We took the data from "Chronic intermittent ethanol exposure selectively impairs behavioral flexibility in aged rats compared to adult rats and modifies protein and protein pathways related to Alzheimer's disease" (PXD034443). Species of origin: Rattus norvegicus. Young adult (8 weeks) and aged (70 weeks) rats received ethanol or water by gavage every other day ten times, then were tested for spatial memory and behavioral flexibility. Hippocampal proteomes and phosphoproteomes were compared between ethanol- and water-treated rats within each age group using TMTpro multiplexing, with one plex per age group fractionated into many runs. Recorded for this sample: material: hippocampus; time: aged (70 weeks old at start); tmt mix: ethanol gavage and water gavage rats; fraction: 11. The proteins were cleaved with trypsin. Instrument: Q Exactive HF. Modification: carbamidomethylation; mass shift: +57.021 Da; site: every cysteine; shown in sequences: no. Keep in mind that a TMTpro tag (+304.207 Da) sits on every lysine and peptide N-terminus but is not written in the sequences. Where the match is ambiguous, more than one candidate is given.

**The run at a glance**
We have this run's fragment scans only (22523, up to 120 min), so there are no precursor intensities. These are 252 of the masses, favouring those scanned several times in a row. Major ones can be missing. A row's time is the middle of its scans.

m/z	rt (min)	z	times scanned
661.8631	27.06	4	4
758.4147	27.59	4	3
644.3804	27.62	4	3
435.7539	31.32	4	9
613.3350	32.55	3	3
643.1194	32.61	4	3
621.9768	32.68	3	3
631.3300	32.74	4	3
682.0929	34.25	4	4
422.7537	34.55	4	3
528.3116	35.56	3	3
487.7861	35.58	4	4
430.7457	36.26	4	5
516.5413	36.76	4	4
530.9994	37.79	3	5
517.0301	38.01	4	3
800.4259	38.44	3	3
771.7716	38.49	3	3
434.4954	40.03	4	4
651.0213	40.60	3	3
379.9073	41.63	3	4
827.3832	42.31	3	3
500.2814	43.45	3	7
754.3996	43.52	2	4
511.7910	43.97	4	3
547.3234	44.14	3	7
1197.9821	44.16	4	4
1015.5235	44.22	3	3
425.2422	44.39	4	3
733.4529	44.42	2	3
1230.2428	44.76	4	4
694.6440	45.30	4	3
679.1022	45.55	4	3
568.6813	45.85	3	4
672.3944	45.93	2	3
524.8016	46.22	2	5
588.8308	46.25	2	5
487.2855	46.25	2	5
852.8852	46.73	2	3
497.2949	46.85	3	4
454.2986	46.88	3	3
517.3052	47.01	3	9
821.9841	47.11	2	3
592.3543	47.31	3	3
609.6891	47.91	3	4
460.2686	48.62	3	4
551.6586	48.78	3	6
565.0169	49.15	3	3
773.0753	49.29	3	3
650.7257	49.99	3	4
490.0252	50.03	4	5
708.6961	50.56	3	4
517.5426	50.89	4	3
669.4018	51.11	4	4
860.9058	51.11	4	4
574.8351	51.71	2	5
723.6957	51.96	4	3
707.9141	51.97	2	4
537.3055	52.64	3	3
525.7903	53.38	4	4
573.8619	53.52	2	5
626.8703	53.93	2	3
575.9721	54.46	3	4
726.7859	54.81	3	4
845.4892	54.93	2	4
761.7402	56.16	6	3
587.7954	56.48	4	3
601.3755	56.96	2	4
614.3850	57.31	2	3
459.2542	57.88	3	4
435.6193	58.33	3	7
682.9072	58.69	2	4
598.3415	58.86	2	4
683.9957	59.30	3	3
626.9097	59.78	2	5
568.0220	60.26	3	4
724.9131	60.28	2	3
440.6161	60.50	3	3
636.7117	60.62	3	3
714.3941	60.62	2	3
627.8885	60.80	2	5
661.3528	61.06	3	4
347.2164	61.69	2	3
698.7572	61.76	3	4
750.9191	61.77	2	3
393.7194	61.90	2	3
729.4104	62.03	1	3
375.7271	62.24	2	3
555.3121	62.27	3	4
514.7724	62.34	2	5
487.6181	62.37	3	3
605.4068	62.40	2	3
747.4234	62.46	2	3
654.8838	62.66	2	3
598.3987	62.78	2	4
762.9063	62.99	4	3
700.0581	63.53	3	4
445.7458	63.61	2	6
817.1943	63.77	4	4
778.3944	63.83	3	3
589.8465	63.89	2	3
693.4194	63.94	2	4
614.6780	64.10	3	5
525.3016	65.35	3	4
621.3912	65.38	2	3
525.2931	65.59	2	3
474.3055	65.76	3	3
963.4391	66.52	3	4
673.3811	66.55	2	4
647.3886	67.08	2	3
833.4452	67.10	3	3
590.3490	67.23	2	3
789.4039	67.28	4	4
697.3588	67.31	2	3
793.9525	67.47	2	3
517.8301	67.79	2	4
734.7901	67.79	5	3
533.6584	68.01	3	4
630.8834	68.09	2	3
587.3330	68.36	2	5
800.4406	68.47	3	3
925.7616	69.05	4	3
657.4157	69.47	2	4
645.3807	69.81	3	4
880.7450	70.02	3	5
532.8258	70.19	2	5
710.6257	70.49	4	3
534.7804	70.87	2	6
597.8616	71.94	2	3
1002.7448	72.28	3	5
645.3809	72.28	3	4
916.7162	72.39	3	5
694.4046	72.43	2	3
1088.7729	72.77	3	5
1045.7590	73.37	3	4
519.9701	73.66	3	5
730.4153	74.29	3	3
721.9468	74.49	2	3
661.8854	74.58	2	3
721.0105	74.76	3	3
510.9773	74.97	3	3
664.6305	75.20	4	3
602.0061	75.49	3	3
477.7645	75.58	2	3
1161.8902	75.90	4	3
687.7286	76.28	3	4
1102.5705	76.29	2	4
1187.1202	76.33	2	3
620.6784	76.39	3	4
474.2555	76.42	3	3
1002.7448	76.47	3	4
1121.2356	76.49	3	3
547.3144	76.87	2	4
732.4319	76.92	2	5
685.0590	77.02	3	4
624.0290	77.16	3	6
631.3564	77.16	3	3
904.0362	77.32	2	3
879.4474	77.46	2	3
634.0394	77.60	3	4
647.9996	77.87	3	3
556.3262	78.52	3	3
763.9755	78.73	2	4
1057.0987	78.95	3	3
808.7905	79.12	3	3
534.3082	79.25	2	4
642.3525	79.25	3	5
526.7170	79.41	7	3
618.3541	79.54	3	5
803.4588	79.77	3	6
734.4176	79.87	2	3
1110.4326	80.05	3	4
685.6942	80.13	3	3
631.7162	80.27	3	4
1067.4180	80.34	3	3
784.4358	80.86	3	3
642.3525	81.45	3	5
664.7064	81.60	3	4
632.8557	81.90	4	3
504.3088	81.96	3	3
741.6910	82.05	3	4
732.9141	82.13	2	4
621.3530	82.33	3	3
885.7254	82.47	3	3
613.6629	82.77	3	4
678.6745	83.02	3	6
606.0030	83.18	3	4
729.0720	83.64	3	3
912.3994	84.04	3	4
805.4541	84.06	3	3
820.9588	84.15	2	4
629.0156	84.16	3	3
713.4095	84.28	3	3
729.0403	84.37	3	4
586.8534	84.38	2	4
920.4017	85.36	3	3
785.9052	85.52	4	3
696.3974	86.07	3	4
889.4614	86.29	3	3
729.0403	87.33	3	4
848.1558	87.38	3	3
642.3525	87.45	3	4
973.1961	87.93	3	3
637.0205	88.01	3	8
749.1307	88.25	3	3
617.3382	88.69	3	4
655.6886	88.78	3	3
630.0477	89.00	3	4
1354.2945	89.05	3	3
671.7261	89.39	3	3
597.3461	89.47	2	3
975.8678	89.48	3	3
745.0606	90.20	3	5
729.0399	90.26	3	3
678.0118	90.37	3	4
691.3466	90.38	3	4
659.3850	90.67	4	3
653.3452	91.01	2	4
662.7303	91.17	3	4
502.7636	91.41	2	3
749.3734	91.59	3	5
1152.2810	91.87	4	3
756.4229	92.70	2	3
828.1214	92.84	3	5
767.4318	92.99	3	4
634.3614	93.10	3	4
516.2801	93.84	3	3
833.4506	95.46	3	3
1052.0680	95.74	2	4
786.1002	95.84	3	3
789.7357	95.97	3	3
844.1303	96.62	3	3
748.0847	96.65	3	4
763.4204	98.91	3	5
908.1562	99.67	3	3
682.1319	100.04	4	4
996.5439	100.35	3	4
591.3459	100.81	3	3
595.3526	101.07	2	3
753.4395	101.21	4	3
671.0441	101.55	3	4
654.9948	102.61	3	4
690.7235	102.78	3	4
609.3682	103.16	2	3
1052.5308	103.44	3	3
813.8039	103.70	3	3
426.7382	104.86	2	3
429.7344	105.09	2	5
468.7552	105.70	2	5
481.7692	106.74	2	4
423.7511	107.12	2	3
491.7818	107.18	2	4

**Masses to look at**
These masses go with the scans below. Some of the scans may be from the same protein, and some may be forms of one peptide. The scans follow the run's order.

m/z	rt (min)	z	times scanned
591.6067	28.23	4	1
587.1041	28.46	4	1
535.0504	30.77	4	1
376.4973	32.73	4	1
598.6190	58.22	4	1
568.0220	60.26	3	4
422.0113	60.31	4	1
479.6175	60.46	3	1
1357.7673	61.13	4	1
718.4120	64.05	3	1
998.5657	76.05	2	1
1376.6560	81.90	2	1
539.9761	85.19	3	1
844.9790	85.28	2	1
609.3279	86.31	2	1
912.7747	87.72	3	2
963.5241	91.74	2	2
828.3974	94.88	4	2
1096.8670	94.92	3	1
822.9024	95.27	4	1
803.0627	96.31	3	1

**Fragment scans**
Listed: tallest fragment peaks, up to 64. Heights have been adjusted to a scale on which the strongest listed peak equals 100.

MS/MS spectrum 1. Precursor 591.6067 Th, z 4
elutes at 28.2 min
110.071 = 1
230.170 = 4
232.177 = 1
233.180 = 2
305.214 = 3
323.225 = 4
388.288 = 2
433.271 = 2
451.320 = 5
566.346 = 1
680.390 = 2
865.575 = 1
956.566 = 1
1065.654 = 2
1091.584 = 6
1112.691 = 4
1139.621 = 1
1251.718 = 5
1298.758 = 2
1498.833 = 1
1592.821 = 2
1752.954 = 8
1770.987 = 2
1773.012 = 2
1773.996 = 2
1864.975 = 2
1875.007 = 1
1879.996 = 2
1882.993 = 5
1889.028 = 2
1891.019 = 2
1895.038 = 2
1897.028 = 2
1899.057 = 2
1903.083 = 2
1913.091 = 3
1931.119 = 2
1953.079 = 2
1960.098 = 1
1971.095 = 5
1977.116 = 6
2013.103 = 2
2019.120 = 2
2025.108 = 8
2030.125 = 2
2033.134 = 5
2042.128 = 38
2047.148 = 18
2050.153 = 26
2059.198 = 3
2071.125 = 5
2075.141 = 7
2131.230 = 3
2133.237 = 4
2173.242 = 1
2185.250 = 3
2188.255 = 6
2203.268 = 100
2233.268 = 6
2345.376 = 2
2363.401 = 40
What it could be:
1. QKAEADKNDK | 90%
Annotation:
451.320  y1
566.346  y2
680.390  y3
1112.691  y4
1298.758  y6
1498.833  y8
433.271  b1
865.575  b2
1065.654  b4
1251.718  b6
1913.091  b9
2363.401  prec
305.214  tag ion

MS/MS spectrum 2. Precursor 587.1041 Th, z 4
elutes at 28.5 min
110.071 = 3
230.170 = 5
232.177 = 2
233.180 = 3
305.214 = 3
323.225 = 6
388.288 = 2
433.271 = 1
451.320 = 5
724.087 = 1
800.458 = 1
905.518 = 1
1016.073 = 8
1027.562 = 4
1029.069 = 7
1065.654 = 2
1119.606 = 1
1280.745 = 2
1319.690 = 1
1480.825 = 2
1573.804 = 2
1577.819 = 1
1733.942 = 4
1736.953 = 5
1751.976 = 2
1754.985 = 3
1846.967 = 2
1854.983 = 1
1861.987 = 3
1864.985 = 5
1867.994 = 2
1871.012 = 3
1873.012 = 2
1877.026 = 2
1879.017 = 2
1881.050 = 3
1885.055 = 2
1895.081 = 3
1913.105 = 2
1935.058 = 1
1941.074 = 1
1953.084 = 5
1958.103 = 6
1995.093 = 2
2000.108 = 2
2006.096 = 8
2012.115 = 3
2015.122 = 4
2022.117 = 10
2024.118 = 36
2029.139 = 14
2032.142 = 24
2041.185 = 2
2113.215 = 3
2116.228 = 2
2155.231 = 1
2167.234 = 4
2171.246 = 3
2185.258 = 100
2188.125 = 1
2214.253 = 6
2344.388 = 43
What it could be:
1. QKAEAD(-h2o)KNDK | 20%
2. QKAEADKND(-h2o)K | 20%
The peaks do not settle the modification site.
Annotation (first sequence):
451.320  y1
1280.745  y6
1480.825  y8
433.271  b1
1065.654  b4
1895.081  b9
305.214  tag ion

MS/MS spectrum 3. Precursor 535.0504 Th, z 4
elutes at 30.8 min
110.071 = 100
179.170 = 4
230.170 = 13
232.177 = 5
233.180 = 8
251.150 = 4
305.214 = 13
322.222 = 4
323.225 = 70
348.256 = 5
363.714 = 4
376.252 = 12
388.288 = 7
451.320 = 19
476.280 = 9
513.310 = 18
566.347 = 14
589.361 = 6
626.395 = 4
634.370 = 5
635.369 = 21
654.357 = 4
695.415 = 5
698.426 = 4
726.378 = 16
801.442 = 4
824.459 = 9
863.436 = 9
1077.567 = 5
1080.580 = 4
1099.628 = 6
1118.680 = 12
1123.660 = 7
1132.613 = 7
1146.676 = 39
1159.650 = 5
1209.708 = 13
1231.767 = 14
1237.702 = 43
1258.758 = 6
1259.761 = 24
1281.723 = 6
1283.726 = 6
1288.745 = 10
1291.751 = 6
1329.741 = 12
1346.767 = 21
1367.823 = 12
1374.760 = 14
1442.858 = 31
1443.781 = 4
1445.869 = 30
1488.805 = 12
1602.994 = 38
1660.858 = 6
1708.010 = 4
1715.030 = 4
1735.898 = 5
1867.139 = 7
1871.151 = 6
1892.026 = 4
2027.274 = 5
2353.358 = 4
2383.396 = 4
What it could be: unassigned

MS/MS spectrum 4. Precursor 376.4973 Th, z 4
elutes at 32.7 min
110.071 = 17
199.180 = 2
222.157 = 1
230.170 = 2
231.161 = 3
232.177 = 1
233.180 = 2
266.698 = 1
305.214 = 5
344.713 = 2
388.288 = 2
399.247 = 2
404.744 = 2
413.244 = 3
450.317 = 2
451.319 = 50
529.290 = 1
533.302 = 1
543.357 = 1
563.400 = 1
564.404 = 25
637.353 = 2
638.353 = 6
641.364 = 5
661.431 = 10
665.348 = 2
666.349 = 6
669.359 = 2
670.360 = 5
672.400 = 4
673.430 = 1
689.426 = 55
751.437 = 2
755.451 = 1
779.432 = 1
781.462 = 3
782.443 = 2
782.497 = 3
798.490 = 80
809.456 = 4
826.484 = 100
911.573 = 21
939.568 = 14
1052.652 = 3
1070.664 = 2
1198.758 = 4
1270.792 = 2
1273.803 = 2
What it could be:
1. RVEHILK | 99%
Annotation:
451.319  y1
564.404  y2
231.161  b1²⁺
689.426  b3
826.484  b4
939.568  b5
1052.652  b6
543.357  b2-NH3
672.400  b3-NH3
809.456  b4-NH3
404.744  b4-H2O²⁺
661.431  a3
798.490  a4
911.573  a5
110.071  Imm-H
305.214  tag ion

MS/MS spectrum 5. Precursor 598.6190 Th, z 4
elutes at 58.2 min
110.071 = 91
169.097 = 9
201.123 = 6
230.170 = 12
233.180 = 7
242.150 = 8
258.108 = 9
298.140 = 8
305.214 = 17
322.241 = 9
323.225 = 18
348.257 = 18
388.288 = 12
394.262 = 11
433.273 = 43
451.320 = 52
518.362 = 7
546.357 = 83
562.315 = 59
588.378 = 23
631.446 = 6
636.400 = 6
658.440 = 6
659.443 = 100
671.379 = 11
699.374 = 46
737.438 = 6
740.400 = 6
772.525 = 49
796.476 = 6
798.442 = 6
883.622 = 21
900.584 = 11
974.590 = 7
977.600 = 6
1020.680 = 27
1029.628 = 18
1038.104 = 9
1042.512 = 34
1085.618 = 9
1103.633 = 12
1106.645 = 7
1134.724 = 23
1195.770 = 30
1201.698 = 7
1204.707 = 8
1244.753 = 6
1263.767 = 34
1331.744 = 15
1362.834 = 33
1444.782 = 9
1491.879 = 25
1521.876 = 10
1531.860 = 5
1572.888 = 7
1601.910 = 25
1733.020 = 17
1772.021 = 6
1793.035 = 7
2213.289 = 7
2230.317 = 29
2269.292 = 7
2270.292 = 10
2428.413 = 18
What it could be:
1. QLLLQEVENHKK | 99%
Annotation:
451.320  y1
883.622  y2
1020.680  y3
1134.724  y4
1263.767  y5
1362.834  y6
1491.879  y7
1733.020  y9
433.273  b1
546.357  b2
659.443  b3
772.525  b4
900.584  b5
1029.628  b6
737.438  y7-H2O²⁺
518.362  a2
631.446  a3
242.150  int. LQ
258.108  int. QE
110.071  Imm-H
305.214  tag ion

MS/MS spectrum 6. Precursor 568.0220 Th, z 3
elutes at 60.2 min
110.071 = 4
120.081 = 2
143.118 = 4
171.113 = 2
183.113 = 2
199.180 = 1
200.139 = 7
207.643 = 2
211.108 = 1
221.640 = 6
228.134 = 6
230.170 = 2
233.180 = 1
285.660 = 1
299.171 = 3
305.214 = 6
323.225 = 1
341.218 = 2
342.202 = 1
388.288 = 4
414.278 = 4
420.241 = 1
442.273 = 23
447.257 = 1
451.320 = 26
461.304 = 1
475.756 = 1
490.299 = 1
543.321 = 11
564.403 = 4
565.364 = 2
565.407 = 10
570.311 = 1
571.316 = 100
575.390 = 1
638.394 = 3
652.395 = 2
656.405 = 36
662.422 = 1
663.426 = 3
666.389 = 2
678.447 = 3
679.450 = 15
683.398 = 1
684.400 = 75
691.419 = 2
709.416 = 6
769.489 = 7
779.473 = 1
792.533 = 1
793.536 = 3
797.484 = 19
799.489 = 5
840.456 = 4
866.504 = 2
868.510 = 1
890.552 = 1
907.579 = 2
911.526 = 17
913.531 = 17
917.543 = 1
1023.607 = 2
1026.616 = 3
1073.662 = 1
What it could be:
1. HEIININLK | 99%
Annotation:
451.320  y1
564.403  y2
678.447  y3
442.273  b1
221.640  b1²⁺
571.316  b2
684.400  b3
797.484  b4
911.526  b5
666.389  b3-H2O
779.473  b4-H2O
447.257  b5-H2O²⁺
414.278  a1
543.321  a2
656.405  a3
769.489  a4
200.139  int. IN-CO
228.134  int. IN
341.218  int. IIN
110.071  Imm-H
305.214  tag ion

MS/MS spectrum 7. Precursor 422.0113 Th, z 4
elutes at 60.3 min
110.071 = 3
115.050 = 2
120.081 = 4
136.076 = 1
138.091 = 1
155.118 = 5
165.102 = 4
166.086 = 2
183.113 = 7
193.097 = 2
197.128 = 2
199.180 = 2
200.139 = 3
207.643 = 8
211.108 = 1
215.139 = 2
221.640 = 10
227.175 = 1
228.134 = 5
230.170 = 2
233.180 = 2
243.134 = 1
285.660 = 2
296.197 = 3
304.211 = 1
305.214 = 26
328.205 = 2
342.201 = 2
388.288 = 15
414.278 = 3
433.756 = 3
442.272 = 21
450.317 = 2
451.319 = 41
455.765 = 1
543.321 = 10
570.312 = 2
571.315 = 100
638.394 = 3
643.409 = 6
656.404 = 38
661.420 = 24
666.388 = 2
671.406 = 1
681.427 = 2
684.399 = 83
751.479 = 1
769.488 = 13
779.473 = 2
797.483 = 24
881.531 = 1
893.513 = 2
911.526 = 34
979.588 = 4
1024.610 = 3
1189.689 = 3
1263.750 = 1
Against scan 6, this peptide measures about 17.03 Da lighter. Shared peaks include scan 6's b1, b1²⁺, b2, b3, b4, b5 and y1. Shifted by that mass: that scan's y3 to 661.420.
What it could be:
1. HEIININ(-nh3)LK | 75%
Annotation:
451.319  y1
661.420  y3
442.272  b1
221.640  b1²⁺
571.315  b2
684.399  b3
797.483  b4
911.526  b5
1024.610  b6
643.409  y3-H2O
666.388  b3-H2O
779.473  b4-H2O
893.513  b5-H2O
414.278  a1
543.321  a2
656.404  a3
769.488  a4
183.113  int. IN(-nh3)-CO
199.180  int. II-CO
200.139  int. IN-CO
211.108  int. IN(-nh3)
215.139  int. EI-CO
227.175  int. II
228.134  int. IN
243.134  int. EI
110.071  Imm-H
305.214  tag ion

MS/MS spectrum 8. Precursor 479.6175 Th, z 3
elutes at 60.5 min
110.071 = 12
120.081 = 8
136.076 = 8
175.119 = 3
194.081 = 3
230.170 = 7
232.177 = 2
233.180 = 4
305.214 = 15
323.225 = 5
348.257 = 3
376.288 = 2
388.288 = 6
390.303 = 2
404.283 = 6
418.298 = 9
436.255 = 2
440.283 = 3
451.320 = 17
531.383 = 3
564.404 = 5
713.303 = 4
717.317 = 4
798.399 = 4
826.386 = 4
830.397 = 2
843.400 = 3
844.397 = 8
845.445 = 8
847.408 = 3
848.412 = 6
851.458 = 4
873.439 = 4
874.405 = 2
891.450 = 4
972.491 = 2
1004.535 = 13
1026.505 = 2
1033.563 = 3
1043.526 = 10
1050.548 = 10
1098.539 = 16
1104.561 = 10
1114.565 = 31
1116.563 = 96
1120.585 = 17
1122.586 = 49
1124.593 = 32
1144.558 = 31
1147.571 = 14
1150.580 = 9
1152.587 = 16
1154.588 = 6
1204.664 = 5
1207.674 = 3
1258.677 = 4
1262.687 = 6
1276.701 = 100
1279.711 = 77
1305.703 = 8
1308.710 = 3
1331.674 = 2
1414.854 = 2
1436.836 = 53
What it could be: no reliable match

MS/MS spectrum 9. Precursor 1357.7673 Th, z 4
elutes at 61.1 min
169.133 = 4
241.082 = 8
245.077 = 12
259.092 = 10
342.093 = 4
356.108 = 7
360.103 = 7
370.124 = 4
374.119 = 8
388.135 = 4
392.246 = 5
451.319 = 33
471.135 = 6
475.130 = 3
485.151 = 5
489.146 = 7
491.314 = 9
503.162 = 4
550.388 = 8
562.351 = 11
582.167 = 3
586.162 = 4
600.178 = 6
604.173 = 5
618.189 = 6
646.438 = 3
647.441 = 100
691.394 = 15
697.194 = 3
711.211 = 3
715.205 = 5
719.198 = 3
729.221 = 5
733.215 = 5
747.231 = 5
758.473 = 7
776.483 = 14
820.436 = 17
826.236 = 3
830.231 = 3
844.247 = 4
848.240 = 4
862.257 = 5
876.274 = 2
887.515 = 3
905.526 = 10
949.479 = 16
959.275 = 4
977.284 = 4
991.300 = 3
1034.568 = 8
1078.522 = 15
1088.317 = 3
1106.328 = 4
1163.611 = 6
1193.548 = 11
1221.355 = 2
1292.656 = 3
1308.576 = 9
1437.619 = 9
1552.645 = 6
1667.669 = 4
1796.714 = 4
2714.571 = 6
What it could be:
1. SVAEEEEDDEDDEDEEEDEDEEDEEDDEDEDEEEEEEPVK | 99%
Annotation:
451.319  y1
550.388  y2
647.441  y3
776.483  y4
905.526  y5
1034.568  y6
1163.611  y7
1292.656  y8
392.246  b1
491.314  b2
562.351  b3
691.394  b4
820.436  b5
949.479  b6
1078.522  b7
1193.548  b8
1308.576  b9
1437.619  b10
1552.645  b11
1667.669  b12
1796.714  b13
758.473  y4-H2O
887.515  y5-H2O
241.082  int. EE-H2O
245.077  int. ED
259.092  int. EE
342.093  int. EDD-H2O
356.108  int. EED-H2O
360.103  int. EDD
370.124  int. EEE-H2O
374.119  int. EED
388.135  int. EEE
475.130  int. DDED
489.146  int. EEDD
503.162  int. EEED

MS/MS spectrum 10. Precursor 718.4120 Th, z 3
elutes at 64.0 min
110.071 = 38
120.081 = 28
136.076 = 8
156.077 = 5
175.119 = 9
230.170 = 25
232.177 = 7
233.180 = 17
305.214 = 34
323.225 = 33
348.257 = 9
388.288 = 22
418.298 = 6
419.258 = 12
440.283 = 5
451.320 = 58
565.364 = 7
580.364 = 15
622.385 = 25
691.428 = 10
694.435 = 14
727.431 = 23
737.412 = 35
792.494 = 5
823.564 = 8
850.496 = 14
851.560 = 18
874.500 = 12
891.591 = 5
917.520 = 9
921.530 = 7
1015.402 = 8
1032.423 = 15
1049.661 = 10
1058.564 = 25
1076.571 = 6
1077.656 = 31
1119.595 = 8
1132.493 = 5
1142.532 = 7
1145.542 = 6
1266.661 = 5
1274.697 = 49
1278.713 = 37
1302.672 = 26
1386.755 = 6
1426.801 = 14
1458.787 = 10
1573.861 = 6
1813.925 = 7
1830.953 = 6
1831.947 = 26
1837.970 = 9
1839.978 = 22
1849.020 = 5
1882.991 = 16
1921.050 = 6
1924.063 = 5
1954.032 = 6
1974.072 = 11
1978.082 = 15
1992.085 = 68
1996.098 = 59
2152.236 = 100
What it could be:
1. NKPEW(ox)FFEK | 90%
Annotation:
451.320  y1
580.364  y2
727.431  y3
874.500  y4
1076.571  y5
1302.672  y7
419.258  b1
851.560  b2
1077.656  b4
1426.801  b6
1573.861  b7
1058.564  y5-H2O
823.564  a2
1049.661  a4
120.081  Imm-F
305.214  tag ion

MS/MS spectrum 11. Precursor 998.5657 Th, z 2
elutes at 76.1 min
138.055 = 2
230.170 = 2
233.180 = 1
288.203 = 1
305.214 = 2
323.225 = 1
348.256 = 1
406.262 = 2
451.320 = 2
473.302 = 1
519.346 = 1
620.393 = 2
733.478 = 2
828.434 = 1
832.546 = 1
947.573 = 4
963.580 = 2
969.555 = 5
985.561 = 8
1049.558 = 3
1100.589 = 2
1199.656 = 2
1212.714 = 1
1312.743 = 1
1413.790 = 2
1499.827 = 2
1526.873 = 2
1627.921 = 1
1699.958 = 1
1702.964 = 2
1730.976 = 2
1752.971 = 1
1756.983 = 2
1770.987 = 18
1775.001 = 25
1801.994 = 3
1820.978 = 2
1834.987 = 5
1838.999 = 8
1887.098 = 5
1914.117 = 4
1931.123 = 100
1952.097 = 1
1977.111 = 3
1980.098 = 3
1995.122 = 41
What it could be:
1. TLTIVDTGIGM(ox)TK with a sodium ion in place of a proton (+21.982 Da); the site is not settled | 20%
2. TLTLVDTGIGM(ox)TK with a sodium ion in place of a proton (+21.982 Da) (unlocalised) | 20%
Mass alone cannot separate the I and L versions.
Annotation (first sequence):
451.320  y1
406.262  b1
519.346  b2
620.393  b3
733.478  b4
832.546  b5
969.555  b6
963.580  y7-CH4SO
1100.589  y8-CH4SO
1199.656  y9-CH4SO
1312.743  y10-CH4SO
1413.790  y11-CH4SO
1526.873  y12-CH4SO
305.214  tag ion

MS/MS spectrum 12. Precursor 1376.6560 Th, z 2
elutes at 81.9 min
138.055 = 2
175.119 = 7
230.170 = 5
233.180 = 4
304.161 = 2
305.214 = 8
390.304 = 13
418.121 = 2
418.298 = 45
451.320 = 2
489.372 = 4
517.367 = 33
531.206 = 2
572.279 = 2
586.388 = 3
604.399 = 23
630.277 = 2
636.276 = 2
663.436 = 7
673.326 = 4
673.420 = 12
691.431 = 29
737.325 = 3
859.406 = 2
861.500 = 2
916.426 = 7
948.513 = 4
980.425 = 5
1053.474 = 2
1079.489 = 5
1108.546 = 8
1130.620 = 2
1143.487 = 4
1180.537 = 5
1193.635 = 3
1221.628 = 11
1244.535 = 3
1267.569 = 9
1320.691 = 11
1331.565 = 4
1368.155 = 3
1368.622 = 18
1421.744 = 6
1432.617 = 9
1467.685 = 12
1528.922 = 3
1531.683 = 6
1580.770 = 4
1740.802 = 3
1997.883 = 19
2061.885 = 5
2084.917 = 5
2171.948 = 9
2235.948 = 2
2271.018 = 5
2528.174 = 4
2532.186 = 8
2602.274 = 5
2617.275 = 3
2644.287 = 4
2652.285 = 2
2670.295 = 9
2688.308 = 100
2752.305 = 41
What it could be:
1. LVSSPCCIVTSTYGWTANM(ox)ER | 99%
Annotation:
175.119  y1
304.161  y2
636.276  y5
737.325  y6
980.425  y8
1143.487  y9
1244.535  y10
1331.565  y11
1432.617  y12
1531.683  y13
2061.885  y17
2235.948  y19
418.298  b1
517.367  b2
604.399  b3
691.431  b4
948.513  b6
1108.546  b7
1221.628  b8
1320.691  b9
1421.744  b10
572.279  y5-CH4SO
673.326  y6-CH4SO
859.406  y7-CH4SO
916.426  y8-CH4SO
1079.489  y9-CH4SO
1180.537  y10-CH4SO
1267.569  y11-CH4SO
1368.622  y12-CH4SO
1467.685  y13-CH4SO
1580.770  y14-CH4SO
1740.802  y15-CH4SO
1997.883  y17-CH4SO
2084.917  y18-CH4SO
2171.948  y19-CH4SO
2271.018  y20-CH4SO
586.388  b3-H2O
673.420  b4-H2O
390.304  a1
489.372  a2
663.436  a4
1193.635  a8
1368.155  prec-NH3²⁺
2752.305  prec
418.121  int. PCC
531.206  int. PCCI
630.277  int. PCCIV
305.214  tag ion

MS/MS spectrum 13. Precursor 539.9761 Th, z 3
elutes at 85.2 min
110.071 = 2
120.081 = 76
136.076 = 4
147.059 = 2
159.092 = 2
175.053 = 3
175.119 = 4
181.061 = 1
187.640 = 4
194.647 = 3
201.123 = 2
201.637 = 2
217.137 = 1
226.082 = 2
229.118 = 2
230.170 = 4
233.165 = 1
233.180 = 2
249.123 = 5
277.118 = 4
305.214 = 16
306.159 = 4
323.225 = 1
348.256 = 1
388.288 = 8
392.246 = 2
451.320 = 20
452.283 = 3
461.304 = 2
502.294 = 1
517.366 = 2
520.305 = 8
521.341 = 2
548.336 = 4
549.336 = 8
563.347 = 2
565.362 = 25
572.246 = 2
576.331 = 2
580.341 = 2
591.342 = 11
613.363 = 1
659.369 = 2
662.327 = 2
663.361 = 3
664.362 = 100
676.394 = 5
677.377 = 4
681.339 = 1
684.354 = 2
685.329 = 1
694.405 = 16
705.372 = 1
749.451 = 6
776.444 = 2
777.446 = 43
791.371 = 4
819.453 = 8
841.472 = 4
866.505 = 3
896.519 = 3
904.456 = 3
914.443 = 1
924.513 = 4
What it could be:
1. PFDLFENK | 99%
Annotation:
451.320  y1
565.362  y2
694.405  y3
841.472  y4
549.336  b2
664.362  b3
777.446  b4
924.513  b5
548.336  y2-NH3
676.394  y3-H2O
677.377  y3-NH3
521.341  a2
749.451  a4
896.519  a5
201.123  int. DL-CO
229.118  int. DL
249.123  int. FE-CO
277.118  int. FE
120.081  Imm-F
305.214  tag ion

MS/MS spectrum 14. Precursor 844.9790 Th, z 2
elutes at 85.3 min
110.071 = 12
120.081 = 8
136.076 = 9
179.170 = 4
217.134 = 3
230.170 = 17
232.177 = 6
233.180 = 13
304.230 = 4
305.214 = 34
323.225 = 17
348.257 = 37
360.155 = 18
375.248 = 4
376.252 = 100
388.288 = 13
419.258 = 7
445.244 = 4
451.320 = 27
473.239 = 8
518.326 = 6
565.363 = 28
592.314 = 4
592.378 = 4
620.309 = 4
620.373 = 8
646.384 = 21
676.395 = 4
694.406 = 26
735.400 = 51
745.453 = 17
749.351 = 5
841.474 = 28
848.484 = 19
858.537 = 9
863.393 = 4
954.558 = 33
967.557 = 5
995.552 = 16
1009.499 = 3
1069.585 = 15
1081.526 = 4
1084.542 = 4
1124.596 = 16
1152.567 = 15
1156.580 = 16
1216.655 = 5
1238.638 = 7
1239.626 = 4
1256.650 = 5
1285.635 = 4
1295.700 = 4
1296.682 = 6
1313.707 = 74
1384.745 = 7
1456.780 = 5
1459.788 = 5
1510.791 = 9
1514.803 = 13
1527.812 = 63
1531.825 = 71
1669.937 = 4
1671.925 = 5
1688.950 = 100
Compared with scan 13, this peptide measures about 71.04 Da heavier. The peaks in common include scan 13's y1, y2, y3 and y4. Shifted by that mass: that scan's b2 to 620.373 (b3 here), b3 to 735.400 (b4 here), b4 to 848.484 (b5 here), b5 to 995.552 (b6 here).
What it could be:
1. APFDLFENK | 99%
Annotation:
451.320  y1
565.363  y2
694.406  y3
841.474  y4
954.558  y5
1069.585  y6
1216.655  y7
1313.707  y8
376.252  b1
620.373  b3
735.400  b4
848.484  b5
995.552  b6
1124.596  b7
1238.638  b8
676.395  y3-H2O
1295.700  y8-H2O
1296.682  y8-NH3
348.257  a1
592.378  a3
967.557  a6
1688.950  prec
360.155  int. PFD
473.239  int. PFDL
620.309  int. PFDLF
749.351  int. PFDLFE
120.081  Imm-F
305.214  tag ion

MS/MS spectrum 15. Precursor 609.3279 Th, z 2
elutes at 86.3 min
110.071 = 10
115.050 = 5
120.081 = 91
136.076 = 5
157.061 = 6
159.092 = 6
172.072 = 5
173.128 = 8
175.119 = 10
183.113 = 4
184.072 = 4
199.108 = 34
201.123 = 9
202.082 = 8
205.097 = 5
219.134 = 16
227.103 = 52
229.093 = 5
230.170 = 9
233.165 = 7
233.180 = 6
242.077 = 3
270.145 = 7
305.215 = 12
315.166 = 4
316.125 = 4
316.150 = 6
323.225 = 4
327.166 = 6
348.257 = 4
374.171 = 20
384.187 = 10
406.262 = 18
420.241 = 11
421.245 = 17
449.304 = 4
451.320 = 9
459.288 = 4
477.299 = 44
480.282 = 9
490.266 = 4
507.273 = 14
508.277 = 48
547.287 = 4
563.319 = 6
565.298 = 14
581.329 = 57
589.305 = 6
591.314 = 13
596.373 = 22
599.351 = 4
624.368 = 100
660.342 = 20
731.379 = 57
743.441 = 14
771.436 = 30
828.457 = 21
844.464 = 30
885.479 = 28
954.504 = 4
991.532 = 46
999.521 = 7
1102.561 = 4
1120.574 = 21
What it could be:
1. TAFFGGNSL | 99%
Annotation:
219.134  y2
406.262  b1
477.299  b2
624.368  b3
771.436  b4
828.457  b5
885.479  b6
999.521  b7
201.123  y2-H2O
315.166  y3-H2O
316.150  y3-NH3
459.288  b2-H2O
449.304  a2
596.373  a3
743.441  a4
229.093  int. GGN
316.125  int. GGNS
120.081  Imm-F
305.215  tag ion

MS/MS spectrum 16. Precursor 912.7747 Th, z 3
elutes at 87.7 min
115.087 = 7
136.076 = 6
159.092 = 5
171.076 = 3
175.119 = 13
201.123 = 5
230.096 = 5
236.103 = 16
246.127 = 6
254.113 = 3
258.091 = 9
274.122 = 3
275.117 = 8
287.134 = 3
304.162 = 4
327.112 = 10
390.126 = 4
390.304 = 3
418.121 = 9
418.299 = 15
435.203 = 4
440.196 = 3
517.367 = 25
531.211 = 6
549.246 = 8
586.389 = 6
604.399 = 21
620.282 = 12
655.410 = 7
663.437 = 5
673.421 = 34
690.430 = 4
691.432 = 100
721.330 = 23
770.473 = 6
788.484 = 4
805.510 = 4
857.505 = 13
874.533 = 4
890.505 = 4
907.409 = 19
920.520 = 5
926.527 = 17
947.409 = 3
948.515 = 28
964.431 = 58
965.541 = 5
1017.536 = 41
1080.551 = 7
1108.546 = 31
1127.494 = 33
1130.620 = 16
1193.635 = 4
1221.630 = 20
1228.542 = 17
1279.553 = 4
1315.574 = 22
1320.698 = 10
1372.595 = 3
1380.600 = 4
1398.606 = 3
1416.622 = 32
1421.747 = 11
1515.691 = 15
Against scan 12, this peptide measures about 16.00 Da lighter. Shared peaks include that scan's b4, b6, b7, b8, b9, b10, y1 and y2. Moved by the same mass: scan 12's y5 to 620.282, y6 to 721.330, y8 to 964.431, y9 to 1127.494, y10 to 1228.542.
What it could be:
1. LVSSPCCIVTSTYGWTANMER | 99%
Annotation:
175.119  y1
304.162  y2
435.203  y3
549.246  y4
620.282  y5
721.330  y6
907.409  y7
964.431  y8
1127.494  y9
1228.542  y10
1315.574  y11
1416.622  y12
1515.691  y13
418.299  b1
517.367  b2
604.399  b3
691.432  b4
788.484  b5
948.515  b6
1108.546  b7
1221.630  b8
1320.698  b9
1421.747  b10
287.134  y2-NH3
947.409  y8-NH3
1398.606  y12-H2O
586.389  b3-H2O
673.421  b4-H2O
770.473  b5-H2O
390.304  a1
663.437  a4
920.520  a6
1080.551  a7
1193.635  a8
201.123  int. VT
230.096  int. PC-CO
246.127  int. CI-CO
258.091  int. PC
274.122  int. CI
418.121  int. PCC
136.076  Imm-Y
159.092  Imm-W

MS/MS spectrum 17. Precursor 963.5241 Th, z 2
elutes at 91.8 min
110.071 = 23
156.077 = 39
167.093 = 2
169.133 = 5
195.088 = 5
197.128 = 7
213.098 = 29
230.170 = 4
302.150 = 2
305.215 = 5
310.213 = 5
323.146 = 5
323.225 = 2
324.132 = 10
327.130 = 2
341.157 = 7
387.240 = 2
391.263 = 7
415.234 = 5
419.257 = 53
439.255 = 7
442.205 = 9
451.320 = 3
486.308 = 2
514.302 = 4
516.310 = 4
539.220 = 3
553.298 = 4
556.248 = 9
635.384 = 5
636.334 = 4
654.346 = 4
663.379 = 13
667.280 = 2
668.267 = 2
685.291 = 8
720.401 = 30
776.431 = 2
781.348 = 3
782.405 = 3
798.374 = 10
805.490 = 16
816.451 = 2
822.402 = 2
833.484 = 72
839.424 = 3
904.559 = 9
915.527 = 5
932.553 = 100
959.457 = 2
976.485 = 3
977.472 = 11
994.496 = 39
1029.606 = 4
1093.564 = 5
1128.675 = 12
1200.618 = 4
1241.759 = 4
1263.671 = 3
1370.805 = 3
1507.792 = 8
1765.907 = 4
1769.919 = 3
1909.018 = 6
What it could be:
1. NPFGLVPVLENTQGH | 99%
Annotation:
156.077  y1
213.098  y2
341.157  y3
442.205  y4
556.248  y5
685.291  y6
798.374  y7
994.496  y9
1093.564  y10
1263.671  y12
1507.792  y14
419.257  b1
516.310  b2
663.379  b3
720.401  b4
833.484  b5
932.553  b6
1029.606  b7
1128.675  b8
1241.759  b9
1370.805  b10
195.088  y2-H2O
323.146  y3-H2O
324.132  y3-NH3
539.220  y5-NH3
667.280  y6-H2O
668.267  y6-NH3
781.348  y7-NH3
976.485  y9-H2O
977.472  y9-NH3
816.451  b5-NH3
915.527  b6-NH3
391.263  a1
635.384  a3
805.490  a5
904.559  a6
169.133  int. VP-CO
197.128  int. VP
302.150  int. PFG
310.213  int. LVP
415.234  int. PFGL
439.255  int. PVLE
514.302  int. PFGLV
553.298  int. PVLEN
654.346  int. PVLENT
110.071  Imm-H
305.215  tag ion

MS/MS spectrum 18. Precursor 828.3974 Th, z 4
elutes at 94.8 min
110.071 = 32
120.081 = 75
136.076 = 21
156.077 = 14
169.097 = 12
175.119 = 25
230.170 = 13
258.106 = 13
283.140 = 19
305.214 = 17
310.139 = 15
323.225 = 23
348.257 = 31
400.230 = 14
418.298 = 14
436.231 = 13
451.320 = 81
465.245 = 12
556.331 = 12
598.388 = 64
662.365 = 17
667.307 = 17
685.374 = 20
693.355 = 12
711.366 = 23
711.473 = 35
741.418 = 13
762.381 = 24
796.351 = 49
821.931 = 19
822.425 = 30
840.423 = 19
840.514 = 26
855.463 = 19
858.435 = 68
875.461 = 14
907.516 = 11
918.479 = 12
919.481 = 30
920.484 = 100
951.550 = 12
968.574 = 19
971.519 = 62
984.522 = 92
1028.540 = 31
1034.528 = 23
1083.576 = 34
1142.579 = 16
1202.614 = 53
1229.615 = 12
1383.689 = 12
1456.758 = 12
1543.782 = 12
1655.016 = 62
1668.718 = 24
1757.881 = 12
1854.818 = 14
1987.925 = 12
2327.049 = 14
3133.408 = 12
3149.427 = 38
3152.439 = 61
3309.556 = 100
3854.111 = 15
What it could be:
1. DLEFTIYDDDDVSPFLDGLEERPQR + a sodium ion in place of a proton (+21.982 Da) (site open) | 35%
Annotation:
175.119  y1
400.230  y3
556.331  y4
685.374  y5
984.522  y8
1456.758  y12
1543.782  y13
821.931  y14²⁺
1757.881  y15
1987.925  y17
662.365  b3
1668.718  b11
1854.818  b13
2327.049  b17
120.081  Imm-F
136.076  Imm-Y
305.214  tag ion
822.425  y14²⁺ 13C

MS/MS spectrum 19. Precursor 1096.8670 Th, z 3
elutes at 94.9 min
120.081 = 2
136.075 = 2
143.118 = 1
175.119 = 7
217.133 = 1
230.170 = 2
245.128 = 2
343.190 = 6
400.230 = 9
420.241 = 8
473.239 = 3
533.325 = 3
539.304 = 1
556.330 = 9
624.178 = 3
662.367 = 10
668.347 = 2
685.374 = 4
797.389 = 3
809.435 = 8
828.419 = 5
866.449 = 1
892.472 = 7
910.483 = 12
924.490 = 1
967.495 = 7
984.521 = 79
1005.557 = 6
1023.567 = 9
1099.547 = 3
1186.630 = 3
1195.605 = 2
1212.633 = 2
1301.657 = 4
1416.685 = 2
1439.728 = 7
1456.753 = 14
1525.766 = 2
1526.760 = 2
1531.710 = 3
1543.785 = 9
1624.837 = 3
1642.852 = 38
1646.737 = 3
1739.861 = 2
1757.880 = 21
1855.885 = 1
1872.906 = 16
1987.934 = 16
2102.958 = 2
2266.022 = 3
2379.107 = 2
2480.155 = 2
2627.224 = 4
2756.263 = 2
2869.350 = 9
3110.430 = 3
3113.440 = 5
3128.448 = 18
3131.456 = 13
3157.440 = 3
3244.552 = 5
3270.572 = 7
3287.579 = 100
What it could be:
1. DLEFTIYDDDDVSPFLDGLEERPQR | 99%
Annotation:
175.119  y1
400.230  y3
556.330  y4
685.374  y5
343.190  y5²⁺
984.521  y8
1099.547  y9
1212.633  y10
1456.753  y12
1543.785  y13
1642.852  y14
1757.880  y15
1872.906  y16
1987.934  y17
2102.958  y18
2266.022  y19
2379.107  y20
2480.155  y21
2627.224  y22
2756.263  y23
2869.350  y24
420.241  b1
533.325  b2
662.367  b3
809.435  b4
910.483  b5
1023.567  b6
1186.630  b7
1301.657  b8
1416.685  b9
1531.710  b10
1646.737  b11
539.304  y4-NH3
668.347  y5-NH3
797.389  y6-NH3
967.495  y8-NH3
1195.605  y10-NH3
1439.728  y12-NH3
1525.766  y13-H2O
1526.760  y13-NH3
1624.837  y14-H2O
1739.861  y15-H2O
1855.885  y16-NH3
892.472  b5-H2O
1005.557  b6-H2O
217.133  int. PF-CO
245.128  int. PF
473.239  int. PFLD
120.081  Imm-F
136.075  Imm-Y

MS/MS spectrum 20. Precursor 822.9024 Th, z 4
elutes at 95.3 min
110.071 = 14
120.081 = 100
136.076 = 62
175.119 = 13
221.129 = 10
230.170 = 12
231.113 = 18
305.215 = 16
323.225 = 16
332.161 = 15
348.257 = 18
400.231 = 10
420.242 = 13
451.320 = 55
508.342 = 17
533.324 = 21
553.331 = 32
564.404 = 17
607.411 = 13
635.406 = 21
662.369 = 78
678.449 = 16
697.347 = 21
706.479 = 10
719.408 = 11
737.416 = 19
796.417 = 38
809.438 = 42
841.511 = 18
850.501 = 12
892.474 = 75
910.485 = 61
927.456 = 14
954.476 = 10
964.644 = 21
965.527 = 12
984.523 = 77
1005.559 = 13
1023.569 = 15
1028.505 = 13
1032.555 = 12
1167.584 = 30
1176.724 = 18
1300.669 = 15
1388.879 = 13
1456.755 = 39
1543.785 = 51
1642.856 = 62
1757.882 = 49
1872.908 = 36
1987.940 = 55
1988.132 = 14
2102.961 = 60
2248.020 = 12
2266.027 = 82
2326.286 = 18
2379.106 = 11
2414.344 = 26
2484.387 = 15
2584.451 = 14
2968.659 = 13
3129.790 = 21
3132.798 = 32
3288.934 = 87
Same neutral mass as scan 19, in a different charge state and at about the same time. Recurring here: that scan's y13, y14, y15, y16, y17, y18, y19 and y20.
What it could be:
1. DLEFTIYDDDDVSPFLDGLEERPQR | 99%
Annotation:
175.119  y1
400.231  y3
984.523  y8
1456.755  y12
1543.785  y13
1642.856  y14
1757.882  y15
1872.908  y16
1987.940  y17
2102.961  y18
2266.027  y19
2379.106  y20
420.242  b1
533.324  b2
662.369  b3
809.438  b4
910.485  b5
1023.569  b6
2248.020  y19-H2O
892.474  b5-H2O
1005.559  b6-H2O
332.161  int. SPF
120.081  Imm-F
136.076  Imm-Y
305.215  tag ion

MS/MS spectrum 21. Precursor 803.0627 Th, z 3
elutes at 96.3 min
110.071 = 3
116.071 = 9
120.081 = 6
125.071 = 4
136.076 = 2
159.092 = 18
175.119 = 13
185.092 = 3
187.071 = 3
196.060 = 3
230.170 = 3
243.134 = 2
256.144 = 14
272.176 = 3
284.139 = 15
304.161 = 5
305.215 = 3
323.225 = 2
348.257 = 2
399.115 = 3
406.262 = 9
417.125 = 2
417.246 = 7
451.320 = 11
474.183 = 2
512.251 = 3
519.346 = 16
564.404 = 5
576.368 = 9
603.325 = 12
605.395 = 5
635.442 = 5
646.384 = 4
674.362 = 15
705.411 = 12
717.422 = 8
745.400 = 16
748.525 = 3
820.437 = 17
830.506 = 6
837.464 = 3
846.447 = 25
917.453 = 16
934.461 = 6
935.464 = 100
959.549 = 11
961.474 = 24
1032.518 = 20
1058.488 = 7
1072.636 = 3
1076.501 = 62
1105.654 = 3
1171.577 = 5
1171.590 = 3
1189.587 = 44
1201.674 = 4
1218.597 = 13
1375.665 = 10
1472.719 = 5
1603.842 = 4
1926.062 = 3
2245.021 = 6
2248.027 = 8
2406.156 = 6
What it could be:
1. TLGEDDPWLDDTAAWIER | 99%
Annotation:
175.119  y1
304.161  y2
417.246  y3
603.325  y4
674.362  y5
745.400  y6
846.447  y7
961.474  y8
1076.501  y9
1189.587  y10
1375.665  y11
1472.719  y12
406.262  b1
519.346  b2
576.368  b3
705.411  b4
820.437  b5
935.464  b6
1032.518  b7
1218.597  b8
1058.488  y9-H2O
1171.577  y10-H2O
917.453  b6-H2O
187.071  int. GE
243.134  int. IE
256.144  int. PW-CO
284.139  int. PW
417.125  int. GEDD
512.251  int. DPWL
159.092  Imm-W
305.215  tag ion

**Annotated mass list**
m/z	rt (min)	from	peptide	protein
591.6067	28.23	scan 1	QKAEADKNDK	Hsp90ab1 (or a close relative)
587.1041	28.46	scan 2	QKAEAD(-h2o)KNDK (only a guess)	Hsp90ab1 (or a close relative), if the peptide is right
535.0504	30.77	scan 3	no label	-
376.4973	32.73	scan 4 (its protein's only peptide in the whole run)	RVEHILK	Dab2ip (rests on one peptide)
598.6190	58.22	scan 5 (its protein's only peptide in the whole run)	QLLLQEVENHKK	Bnip1 (rests on one peptide)
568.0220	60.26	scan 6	HEIININLK	Gsto1 (or a close relative)
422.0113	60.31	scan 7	HEIININ(-nh3)LK (uncertain)	Gsto1 (or a close relative), if the peptide is right
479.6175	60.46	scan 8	no label	-
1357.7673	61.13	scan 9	SVAEEEEDDEDDEDEEEDEDEEDEEDDEDEDEEEEEEPVK	Ncl
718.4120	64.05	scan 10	NKPEW(ox)FFEK	Gsto1
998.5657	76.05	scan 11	TLTIVDTGIGM(ox)TK and a sodium ion in place of a proton (+21.982 Da), position not fixed by the fragments (only a guess)	Hsp90ab1 (or a close relative), if the peptide is right
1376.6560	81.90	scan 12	LVSSPCCIVTSTYGWTANM(ox)ER	Hsp90ab1
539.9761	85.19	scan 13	PFDLFENK	Hsp90ab1
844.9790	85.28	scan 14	APFDLFENK	Hsp90ab1
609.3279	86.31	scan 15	TAFFGGNSL	Gsto1
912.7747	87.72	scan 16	LVSSPCCIVTSTYGWTANMER	Hsp90ab1
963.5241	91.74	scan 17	NPFGLVPVLENTQGH	Gsto1
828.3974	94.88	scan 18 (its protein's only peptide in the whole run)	DLEFTIYDDDDVSPFLDGLEERPQR with a sodium ion in place of a proton (+21.982 Da) (unlocalised) (only a guess)	Psma1, if the peptide is right (rests on one peptide)
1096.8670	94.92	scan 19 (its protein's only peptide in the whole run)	DLEFTIYDDDDVSPFLDGLEERPQR	Psma1 (rests on one peptide)
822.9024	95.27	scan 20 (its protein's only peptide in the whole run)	DLEFTIYDDDDVSPFLDGLEERPQR	Psma1 (rests on one peptide)
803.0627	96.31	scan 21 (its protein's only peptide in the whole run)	TLGEDDPWLDDTAAWIER	Sart1 (rests on one peptide)

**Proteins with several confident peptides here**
- Scans 1, 12, 13, 14 and 16: 4 peptides of Heat shock protein HSP 90-beta (Hsp90ab1, P34058). These scans cover residues 339-347, 584-604 and 640-649 of its 724 residues. 1 of the peptides could also come from a close relative. Scans 2 and 11 may belong here too.
- Scans 6, 10, 15 and 17: 4 peptides of Glutathione S-transferase omega-1 (Gsto1, Q9Z339). These scans cover residues 49-81 and 162-170 of its 241 residues. 1 of the peptides could also come from a close relative. Scan 7 may belong here too.